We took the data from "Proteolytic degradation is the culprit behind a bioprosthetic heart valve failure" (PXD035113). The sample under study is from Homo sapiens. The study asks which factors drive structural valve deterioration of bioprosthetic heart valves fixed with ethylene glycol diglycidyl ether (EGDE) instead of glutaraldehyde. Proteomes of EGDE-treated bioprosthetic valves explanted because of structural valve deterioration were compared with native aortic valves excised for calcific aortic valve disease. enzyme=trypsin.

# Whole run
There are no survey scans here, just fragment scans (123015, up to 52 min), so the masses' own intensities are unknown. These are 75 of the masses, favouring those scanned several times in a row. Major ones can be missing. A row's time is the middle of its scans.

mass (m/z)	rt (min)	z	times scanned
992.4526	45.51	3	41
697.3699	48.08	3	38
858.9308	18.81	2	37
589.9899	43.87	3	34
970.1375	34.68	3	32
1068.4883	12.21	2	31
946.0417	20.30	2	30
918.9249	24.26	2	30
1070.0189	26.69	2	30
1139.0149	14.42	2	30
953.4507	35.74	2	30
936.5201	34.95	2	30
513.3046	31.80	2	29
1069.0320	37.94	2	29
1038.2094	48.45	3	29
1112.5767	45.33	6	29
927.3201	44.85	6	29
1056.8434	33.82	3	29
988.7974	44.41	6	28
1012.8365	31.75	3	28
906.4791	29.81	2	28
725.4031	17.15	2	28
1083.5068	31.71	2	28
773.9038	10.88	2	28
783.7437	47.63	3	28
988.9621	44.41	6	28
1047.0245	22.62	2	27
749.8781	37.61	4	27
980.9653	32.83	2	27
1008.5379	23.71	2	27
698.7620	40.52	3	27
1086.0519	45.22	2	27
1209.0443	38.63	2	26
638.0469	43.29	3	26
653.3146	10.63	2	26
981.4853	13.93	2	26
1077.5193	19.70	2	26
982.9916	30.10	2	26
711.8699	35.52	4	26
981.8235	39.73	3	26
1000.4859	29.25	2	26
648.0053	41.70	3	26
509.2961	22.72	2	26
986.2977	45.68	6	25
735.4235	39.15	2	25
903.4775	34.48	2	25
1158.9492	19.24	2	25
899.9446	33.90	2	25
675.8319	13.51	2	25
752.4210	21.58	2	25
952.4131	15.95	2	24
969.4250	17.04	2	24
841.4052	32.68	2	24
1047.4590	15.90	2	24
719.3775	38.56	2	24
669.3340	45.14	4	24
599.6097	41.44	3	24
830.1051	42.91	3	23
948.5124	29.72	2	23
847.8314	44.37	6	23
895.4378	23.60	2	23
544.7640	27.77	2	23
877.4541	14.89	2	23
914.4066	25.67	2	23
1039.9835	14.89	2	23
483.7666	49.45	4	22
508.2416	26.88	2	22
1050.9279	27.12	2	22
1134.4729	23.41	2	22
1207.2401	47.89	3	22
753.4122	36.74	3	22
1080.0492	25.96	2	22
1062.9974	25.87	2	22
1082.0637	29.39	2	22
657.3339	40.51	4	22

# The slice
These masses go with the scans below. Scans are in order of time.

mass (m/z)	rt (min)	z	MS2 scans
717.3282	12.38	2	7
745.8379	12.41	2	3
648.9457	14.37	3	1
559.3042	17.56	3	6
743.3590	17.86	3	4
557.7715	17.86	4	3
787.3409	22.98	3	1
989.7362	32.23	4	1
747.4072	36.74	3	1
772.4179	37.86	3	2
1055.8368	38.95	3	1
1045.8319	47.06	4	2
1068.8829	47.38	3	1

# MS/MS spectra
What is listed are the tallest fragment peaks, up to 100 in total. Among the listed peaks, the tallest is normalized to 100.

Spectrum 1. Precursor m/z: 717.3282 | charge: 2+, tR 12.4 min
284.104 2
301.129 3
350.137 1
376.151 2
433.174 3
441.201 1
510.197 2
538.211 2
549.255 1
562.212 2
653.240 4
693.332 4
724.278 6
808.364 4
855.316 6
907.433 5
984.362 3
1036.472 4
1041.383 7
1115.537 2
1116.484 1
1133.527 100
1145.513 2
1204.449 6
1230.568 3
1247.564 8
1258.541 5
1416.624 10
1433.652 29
Ions assigned: b2-NH3 284.104, b2 301.129, int PEVD 441.201, b4-NH3 510.197, y5 693.332, y6 808.364, y7 907.433, y8 1036.472, y9-NH3 1116.484, y9 1133.527, y10 1247.564, precursor 1433.652
Candidate: WNPEVDC[Carbamidomethyl]TEKR (very strong)
Looks chimeric with: ETYGEMADC[Carbamidomethyl]C[Carbamidomethyl]AK, charge 2, m/z 717.77; its peaks: y4 538.211, y5 653.240, y6 724.278, y7 855.316, y8 984.362, y9 1041.383, y10 1204.449

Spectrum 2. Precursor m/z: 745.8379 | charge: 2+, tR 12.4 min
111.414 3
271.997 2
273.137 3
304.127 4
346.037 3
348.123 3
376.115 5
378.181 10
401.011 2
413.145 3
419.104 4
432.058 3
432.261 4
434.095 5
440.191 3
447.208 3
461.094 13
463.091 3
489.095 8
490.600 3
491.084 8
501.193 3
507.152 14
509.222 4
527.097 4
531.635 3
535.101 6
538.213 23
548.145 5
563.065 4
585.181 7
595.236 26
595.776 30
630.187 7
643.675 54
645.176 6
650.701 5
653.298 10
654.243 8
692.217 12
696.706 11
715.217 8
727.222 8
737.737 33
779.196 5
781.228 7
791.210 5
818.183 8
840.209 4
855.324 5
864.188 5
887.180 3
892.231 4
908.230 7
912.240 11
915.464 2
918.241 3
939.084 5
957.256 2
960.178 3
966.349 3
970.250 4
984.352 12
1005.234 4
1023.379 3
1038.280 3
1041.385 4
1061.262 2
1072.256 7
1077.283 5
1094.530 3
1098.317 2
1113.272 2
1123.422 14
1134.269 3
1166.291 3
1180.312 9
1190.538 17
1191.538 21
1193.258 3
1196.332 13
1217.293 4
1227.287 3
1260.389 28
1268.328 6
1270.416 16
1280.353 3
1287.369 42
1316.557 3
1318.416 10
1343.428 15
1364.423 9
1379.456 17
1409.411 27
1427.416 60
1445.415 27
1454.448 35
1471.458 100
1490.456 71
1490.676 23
Ions assigned: none made
Candidate: no confident match

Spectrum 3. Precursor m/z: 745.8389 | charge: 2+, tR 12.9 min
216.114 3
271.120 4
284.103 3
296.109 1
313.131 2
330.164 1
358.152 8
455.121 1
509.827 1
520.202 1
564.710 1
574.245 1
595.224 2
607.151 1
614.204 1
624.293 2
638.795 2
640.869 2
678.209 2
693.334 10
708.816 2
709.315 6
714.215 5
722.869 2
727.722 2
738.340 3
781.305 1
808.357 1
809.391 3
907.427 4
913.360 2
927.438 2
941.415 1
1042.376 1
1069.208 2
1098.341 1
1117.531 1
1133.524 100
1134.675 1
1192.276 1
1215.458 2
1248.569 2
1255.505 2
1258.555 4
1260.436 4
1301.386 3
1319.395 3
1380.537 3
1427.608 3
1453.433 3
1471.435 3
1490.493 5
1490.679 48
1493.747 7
Relative to scan 1, the neutral mass is about 57.02 Da heavier. Shared peaks include that scan's y5, y6, y7 and y9. Shifted by that mass: scan 1's b2 to 358.152.
Ions assigned: a1 216.114, b2 358.152, y10++ 624.293, y5 693.334, b6-NH3 781.305, y6 808.357, y7 907.427, b8-NH3 1042.376, y9 1133.524
Candidate: [Carbamidomethyl]-WNPEVDC[Carbamidomethyl]TEKR (strong)

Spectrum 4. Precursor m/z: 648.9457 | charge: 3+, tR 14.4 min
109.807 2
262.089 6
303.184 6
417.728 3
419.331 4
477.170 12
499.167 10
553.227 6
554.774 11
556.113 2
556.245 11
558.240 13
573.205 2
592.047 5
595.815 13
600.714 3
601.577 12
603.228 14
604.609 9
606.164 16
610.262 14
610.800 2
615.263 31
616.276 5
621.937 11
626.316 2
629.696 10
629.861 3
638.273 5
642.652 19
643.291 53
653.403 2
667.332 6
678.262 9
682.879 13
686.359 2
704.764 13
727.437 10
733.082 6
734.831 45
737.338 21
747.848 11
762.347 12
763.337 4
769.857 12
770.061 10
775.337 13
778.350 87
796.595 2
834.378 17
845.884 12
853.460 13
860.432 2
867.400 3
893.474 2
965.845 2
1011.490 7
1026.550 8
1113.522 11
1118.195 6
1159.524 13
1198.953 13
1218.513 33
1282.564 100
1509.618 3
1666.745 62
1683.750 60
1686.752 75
Ions assigned: b2 262.089, b4 477.170, y14+++ 615.263, y4 626.316, y11++ 734.831, y12++ 778.350, y6 860.432, y10 1282.564, y13-NH3 1666.745, y13 1683.750
Candidate: TC[Carbamidomethyl]QSWSSM[Oxidation]TPHWHQR (strong)

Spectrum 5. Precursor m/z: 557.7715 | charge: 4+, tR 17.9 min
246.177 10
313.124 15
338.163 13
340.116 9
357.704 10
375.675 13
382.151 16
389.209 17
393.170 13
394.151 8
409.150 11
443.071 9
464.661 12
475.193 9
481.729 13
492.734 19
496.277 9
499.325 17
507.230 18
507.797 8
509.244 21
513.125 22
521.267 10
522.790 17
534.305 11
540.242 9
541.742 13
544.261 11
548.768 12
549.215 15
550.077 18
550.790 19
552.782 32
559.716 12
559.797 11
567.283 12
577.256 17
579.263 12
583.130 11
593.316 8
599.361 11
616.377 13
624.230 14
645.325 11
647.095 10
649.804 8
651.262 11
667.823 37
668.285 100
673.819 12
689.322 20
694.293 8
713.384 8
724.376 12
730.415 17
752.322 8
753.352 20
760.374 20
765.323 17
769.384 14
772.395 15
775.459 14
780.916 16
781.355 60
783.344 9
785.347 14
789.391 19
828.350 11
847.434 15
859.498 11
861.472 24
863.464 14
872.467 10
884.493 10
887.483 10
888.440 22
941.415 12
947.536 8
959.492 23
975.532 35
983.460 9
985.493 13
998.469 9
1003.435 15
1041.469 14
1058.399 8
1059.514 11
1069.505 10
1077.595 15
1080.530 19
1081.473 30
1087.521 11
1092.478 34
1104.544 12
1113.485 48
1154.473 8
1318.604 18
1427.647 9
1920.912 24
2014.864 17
Ions assigned: b3-H2O 393.170, y9-NH3++ 544.261, y9++ 552.782, y5-NH3 599.361, y5 616.377, y11++ 667.823, y6-NH3 713.384, y12++ 724.376, y6 730.415, a6 753.352, y13-NH3++ 772.395, y13++ 780.916, b6 781.355, y7 861.472, b17++ 1041.469, y9-NH3 1087.521, y9 1104.544
Candidate: C[Carbamidomethyl]IHPC[Carbamidomethyl]IITEENMNKNNIK (strong)

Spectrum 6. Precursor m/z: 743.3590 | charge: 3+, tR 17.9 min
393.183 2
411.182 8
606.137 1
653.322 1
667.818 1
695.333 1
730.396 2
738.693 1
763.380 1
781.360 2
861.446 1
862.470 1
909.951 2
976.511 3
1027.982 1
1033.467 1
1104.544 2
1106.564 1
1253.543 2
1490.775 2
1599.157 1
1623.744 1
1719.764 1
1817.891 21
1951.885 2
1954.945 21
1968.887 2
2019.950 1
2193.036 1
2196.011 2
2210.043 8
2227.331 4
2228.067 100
The same neutral mass as scan 5, in a different charge state and at about the same time. The peaks in common include that scan's b6, y9 and y11++.
Ions assigned: b3 411.182, y11++ 667.818, b6 781.360, y7 861.446, y9 1104.544, b10 1253.543, y15 1817.891, y16 1954.945, b16 1968.887, precursor 2228.067
Candidate: C[Carbamidomethyl]IHPC[Carbamidomethyl]IITEENMNKNNIK (strong)

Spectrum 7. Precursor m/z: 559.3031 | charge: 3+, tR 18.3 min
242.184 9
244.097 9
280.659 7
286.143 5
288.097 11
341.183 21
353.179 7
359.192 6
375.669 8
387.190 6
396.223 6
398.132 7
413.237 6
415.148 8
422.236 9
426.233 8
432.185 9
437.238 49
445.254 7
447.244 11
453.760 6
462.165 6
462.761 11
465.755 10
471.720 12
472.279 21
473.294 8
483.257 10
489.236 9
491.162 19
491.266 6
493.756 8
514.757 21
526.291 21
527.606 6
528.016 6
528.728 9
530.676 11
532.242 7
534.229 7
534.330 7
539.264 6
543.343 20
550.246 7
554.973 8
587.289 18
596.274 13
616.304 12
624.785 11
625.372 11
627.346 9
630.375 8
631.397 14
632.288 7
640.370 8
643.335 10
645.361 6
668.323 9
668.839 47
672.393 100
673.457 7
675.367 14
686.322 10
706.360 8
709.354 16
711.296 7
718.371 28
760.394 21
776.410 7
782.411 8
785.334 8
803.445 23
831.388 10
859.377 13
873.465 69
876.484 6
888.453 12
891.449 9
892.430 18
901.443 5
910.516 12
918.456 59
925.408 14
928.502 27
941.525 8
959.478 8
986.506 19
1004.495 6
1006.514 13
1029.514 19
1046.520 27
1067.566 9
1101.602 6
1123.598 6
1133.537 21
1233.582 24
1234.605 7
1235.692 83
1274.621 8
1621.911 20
Ions assigned: none made
Candidate: unidentified

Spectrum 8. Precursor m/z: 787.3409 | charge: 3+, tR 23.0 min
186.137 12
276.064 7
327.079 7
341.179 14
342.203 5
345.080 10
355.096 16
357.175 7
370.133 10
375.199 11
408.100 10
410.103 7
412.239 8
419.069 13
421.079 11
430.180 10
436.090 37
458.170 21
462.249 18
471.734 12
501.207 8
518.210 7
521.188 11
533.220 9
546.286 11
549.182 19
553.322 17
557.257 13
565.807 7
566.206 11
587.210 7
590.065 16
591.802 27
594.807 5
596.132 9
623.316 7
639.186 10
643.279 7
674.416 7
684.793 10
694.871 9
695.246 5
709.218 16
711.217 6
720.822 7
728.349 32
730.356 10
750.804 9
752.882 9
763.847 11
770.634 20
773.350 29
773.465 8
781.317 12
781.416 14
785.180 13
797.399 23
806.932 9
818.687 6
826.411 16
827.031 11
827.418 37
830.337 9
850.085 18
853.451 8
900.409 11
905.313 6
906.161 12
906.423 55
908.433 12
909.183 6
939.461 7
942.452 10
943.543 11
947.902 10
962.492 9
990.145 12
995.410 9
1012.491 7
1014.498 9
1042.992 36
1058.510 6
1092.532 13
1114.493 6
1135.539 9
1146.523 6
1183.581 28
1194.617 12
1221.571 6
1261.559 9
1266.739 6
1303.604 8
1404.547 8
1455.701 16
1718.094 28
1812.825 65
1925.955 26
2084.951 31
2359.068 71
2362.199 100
Ions assigned: b2 276.064, a3 408.100, b3 436.090, a4 521.188, b4 549.182, y10++ 591.802, b5 709.218, y13++ 728.349, y6 781.416, y15++ 826.411, y16++ 906.423, y8 1012.491, y18++ 1042.992, y13 1455.701, y18 2084.951
Candidate: C[Carbamidomethyl]DC[Carbamidomethyl]IC[Carbamidomethyl]PVGSQ[Deamidated]GLAC[Carbamidomethyl]EVSYRK (moderate)

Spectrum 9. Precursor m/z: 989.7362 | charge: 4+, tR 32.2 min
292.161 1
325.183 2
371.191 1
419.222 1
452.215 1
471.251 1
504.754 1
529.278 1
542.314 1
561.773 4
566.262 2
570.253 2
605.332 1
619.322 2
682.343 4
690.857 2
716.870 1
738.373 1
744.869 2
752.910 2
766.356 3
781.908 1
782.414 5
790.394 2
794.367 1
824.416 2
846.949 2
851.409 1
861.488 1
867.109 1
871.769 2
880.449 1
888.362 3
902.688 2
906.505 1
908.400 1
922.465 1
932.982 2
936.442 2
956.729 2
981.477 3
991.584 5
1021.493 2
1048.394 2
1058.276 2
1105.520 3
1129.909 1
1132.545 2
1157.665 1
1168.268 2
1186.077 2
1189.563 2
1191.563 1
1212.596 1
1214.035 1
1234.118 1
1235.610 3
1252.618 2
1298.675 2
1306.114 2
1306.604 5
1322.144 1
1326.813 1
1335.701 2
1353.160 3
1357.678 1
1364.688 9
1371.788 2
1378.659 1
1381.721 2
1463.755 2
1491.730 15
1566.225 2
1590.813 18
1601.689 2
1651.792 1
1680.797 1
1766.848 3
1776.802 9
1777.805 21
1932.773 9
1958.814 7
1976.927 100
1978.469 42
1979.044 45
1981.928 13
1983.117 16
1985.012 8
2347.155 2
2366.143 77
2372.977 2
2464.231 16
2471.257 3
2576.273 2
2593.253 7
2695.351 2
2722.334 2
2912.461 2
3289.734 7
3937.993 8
Ions assigned: b9++ 504.754, y4-NH3 529.278, b10++ 561.773, y9++ 566.262, b12++ 682.343, a7 738.373, b7 766.356, y6 824.416, y14++ 851.409, b10-NH3 1105.520, b11 1235.610, b13 1491.730, b14 1590.813, precursor++ 1978.469, y20 2366.143, y22-NH3 2576.273, y22 2593.253, b24-NH3 2695.351, b26 2912.461
Candidate: SGLFHSHLENLQQVPTSELHEQVTLSYGMFENKR (strong)

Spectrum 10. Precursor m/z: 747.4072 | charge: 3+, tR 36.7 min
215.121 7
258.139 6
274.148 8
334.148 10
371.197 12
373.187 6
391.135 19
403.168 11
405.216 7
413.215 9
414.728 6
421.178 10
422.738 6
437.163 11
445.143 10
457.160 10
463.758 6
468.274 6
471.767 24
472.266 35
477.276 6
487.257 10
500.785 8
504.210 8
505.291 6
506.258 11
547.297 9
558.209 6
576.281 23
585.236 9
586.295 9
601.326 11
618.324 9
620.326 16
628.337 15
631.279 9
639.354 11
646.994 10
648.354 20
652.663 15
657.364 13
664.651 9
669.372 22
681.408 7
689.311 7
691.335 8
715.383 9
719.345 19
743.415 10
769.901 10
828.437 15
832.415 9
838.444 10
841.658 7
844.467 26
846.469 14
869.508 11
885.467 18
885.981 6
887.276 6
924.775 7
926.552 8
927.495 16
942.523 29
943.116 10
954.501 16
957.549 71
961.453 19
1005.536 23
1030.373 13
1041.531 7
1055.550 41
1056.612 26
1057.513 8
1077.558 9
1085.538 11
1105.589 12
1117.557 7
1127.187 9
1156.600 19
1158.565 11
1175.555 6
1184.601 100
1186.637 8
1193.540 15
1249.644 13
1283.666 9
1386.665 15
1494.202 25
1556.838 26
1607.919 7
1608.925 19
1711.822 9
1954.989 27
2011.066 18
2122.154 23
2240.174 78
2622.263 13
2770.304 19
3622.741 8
Ions assigned: y4++ 274.148, int PFQ 373.187, b3 391.135, y7++ 422.738, b4 504.210, y4 547.297, y5 648.354, y11++ 657.364, y6-H2O 743.415, b7 828.437, b15-H2O++ 838.444, y7 844.467, b8 927.495, y8 957.549, b9 1055.550, y9 1056.612, a10 1156.600, b10 1184.601, b11 1283.666, y14 1608.925, y18-NH3 2122.154
Candidate: TEC[Carbamidomethyl]IKPVVQEVLT[Dehydrated]ITPFQR (moderate); else TEC[Carbamidomethyl]IKPVVQEVLTIT[Dehydrated]PFQR (very weak)

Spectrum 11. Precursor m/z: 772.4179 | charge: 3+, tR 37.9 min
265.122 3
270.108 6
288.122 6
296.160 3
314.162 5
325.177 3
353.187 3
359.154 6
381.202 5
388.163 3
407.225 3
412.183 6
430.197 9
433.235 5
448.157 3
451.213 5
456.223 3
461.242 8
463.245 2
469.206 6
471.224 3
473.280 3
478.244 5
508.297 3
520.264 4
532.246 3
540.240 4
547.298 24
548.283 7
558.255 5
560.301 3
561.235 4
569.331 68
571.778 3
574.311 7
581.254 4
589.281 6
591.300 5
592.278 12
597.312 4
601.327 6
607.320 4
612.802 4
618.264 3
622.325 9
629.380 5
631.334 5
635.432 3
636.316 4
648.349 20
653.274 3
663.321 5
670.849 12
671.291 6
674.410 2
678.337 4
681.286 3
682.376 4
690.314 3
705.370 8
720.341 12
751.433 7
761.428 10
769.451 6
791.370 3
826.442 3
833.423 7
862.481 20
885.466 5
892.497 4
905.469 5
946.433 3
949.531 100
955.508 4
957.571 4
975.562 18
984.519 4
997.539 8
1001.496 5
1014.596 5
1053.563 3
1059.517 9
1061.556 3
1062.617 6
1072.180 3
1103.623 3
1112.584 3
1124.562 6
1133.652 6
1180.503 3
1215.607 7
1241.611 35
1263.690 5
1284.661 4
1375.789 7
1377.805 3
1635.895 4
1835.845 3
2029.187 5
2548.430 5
Ions assigned: b2-H2O 270.108, b2 288.122, b3 448.157, y4 547.298, b9-NH3++ 548.283, b4 561.235, b10-NH3++ 612.802, y5 648.349, b11++ 670.849, y6 761.428, y7 862.481, b7 885.466, y8 975.562, b8 984.519, b9 1112.584, b10 1241.611
Candidate: [Carbamidomethyl]-TEC[Carbamidomethyl]IKPVVQEVLTITPFQR (moderate)

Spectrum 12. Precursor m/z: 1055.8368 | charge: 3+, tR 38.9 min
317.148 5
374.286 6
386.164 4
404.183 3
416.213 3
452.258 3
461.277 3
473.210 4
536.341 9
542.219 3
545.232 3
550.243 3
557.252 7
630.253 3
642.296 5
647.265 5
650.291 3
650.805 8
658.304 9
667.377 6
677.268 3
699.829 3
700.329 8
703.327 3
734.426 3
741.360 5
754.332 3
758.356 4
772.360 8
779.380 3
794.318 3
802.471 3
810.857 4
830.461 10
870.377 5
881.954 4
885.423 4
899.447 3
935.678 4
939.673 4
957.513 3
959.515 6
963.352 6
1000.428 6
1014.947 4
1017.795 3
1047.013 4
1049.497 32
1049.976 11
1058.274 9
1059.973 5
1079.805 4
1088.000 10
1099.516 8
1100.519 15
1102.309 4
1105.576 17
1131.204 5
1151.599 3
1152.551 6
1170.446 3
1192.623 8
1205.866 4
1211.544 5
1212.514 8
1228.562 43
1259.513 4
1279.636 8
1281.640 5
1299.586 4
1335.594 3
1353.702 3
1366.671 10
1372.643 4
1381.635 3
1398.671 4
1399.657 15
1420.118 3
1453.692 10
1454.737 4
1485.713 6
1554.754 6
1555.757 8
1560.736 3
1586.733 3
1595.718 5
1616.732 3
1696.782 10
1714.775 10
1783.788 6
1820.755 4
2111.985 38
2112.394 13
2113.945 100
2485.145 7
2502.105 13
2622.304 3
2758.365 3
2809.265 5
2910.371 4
Ions assigned: none made
Candidate: none found

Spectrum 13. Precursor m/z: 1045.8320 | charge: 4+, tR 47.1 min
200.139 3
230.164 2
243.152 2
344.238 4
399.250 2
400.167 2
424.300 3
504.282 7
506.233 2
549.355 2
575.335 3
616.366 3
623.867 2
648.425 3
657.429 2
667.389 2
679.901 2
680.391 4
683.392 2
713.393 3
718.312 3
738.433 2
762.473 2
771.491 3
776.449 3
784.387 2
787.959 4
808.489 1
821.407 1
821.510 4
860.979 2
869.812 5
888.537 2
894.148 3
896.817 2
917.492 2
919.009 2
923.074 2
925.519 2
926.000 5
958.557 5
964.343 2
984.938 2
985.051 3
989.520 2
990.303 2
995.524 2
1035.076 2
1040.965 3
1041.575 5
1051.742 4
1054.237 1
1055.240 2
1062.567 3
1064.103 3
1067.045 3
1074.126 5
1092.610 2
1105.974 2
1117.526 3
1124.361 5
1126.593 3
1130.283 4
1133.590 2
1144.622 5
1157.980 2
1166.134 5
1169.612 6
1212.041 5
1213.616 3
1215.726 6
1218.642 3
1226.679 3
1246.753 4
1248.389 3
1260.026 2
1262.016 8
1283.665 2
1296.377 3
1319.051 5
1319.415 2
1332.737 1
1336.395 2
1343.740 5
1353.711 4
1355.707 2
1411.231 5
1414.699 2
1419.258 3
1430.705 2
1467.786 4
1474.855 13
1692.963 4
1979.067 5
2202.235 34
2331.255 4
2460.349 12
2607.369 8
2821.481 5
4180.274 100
Ions assigned: a2 200.139, y4 504.282, b12++ 623.867, b16++ 860.979, y25+++ 869.812, b17++ 925.519, precursor-NH3++++ 1041.575, y21-H2O++ 1064.103, y22-H2O++ 1092.610, b21++ 1133.590, y23++ 1166.134, y11 1215.726, b25++ 1283.665, y26++ 1353.711, y27++ 1411.231, b28++ 1419.258, y28++ 1467.786, b14 1474.855, b18 1979.067, y22 2202.235, y23 2331.255, y24 2460.349, y25 2607.369, y27 2821.481, precursor 4180.274
Candidate: NLAVSQVVHKAVLDVFEEGTEASAATAVKITLLSALVETR (strong)

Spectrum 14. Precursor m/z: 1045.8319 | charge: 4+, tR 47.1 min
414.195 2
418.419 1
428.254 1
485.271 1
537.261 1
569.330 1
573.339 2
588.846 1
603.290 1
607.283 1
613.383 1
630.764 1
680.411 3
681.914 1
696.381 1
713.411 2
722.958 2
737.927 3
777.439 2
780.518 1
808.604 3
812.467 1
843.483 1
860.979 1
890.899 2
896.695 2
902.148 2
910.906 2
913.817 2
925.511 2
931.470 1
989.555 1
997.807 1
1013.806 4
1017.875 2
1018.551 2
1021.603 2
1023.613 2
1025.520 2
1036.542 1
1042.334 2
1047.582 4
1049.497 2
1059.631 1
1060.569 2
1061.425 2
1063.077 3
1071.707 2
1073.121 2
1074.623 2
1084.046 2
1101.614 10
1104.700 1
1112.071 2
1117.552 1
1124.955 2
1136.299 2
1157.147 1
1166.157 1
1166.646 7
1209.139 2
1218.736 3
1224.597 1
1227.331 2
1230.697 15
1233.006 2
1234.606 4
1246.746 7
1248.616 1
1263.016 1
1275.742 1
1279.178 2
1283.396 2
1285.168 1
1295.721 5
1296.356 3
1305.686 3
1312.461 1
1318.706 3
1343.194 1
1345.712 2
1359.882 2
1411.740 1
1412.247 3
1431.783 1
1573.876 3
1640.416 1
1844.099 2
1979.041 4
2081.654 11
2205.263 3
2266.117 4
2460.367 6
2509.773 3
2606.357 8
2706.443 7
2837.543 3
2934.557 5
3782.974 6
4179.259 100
The same precursor as scan 13 and at about the same time. Shared peaks include that scan's b16++, b17++, b18, y23++ and y24.
Ions assigned: b5 485.271, b13++ 680.411, b14++ 737.927, b16++ 860.979, b17++ 925.511, b19++ 1018.551, b31+++ 1060.569, y21++ 1073.121, y22++ 1101.614, y23-H2O++ 1157.147, y23++ 1166.157, a12 1218.736, b12 1246.746, b15 1573.876, y18 1844.099, b18 1979.041, y24 2460.367, y26 2706.443, y28 2934.557
Candidate: NLAVSQVVHKAVLDVFEEGTEASAATAVKITLLSALVETR (strong)

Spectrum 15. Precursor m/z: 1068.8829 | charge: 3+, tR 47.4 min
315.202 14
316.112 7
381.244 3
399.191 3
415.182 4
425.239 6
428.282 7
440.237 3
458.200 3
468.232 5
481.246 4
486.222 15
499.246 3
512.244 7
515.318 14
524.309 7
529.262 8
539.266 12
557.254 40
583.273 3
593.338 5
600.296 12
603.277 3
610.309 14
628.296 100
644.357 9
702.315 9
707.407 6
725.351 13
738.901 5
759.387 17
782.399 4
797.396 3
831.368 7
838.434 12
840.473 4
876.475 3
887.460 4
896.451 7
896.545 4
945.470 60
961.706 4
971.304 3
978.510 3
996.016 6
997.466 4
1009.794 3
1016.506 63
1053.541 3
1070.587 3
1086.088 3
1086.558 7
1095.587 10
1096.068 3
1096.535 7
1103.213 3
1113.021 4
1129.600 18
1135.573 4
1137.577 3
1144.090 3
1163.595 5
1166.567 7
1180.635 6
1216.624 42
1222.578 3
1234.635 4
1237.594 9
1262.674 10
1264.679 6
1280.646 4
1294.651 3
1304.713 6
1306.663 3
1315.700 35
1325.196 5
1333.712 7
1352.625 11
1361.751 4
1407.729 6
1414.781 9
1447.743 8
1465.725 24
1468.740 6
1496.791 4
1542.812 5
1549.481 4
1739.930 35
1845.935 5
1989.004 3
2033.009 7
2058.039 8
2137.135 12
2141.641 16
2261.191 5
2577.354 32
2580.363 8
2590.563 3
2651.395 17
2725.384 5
Ions assigned: y3 315.202, b3 316.112, b4 415.182, int PEVV 425.239, y4 428.282, b5 486.222, y5 515.318, int PEVVV 524.309, a6 529.262, b6 557.254, y11-NH3++ 600.296, b7 628.296, y6 644.357, b8 725.351, y7 759.387, y8 945.470, y9 1016.506, y10 1129.600, b12 1166.567, y11 1216.624, b13 1237.594, y24-NH3++ 1280.646, y12 1315.700, b14 1352.625, y13 1414.781, b15 1465.725, y14-NH3 1496.791, y16 1739.930, b20 1989.004, b21-H2O 2058.039, y24 2577.354
Candidate: ADEVAAAPEQIAADIPEVVVSLAWDESLAPK (very strong)

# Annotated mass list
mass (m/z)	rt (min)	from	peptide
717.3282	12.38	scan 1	WNPEVDC[Carbamidomethyl]TEKR
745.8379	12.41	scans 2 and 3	[Carbamidomethyl]-WNPEVDC[Carbamidomethyl]TEKR
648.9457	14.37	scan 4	TC[Carbamidomethyl]QSWSSM[Oxidation]TPHWHQR
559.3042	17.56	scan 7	unassigned
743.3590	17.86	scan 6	C[Carbamidomethyl]IHPC[Carbamidomethyl]IITEENMNKNNIK
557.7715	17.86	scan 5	C[Carbamidomethyl]IHPC[Carbamidomethyl]IITEENMNKNNIK
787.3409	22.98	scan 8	C[Carbamidomethyl]DC[Carbamidomethyl]IC[Carbamidomethyl]PVGSQ[Deamidated]GLAC[Carbamidomethyl]EVSYRK (uncertain)
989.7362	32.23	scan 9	SGLFHSHLENLQQVPTSELHEQVTLSYGMFENKR
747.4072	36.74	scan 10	TEC[Carbamidomethyl]IKPVVQEVLT[Dehydrated]ITPFQR (uncertain)
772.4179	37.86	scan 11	[Carbamidomethyl]-TEC[Carbamidomethyl]IKPVVQEVLTITPFQR (uncertain)
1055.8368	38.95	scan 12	unassigned
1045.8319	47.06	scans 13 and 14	NLAVSQVVHKAVLDVFEEGTEASAATAVKITLLSALVETR
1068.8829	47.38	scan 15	ADEVAAAPEQIAADIPEVVVSLAWDESLAPK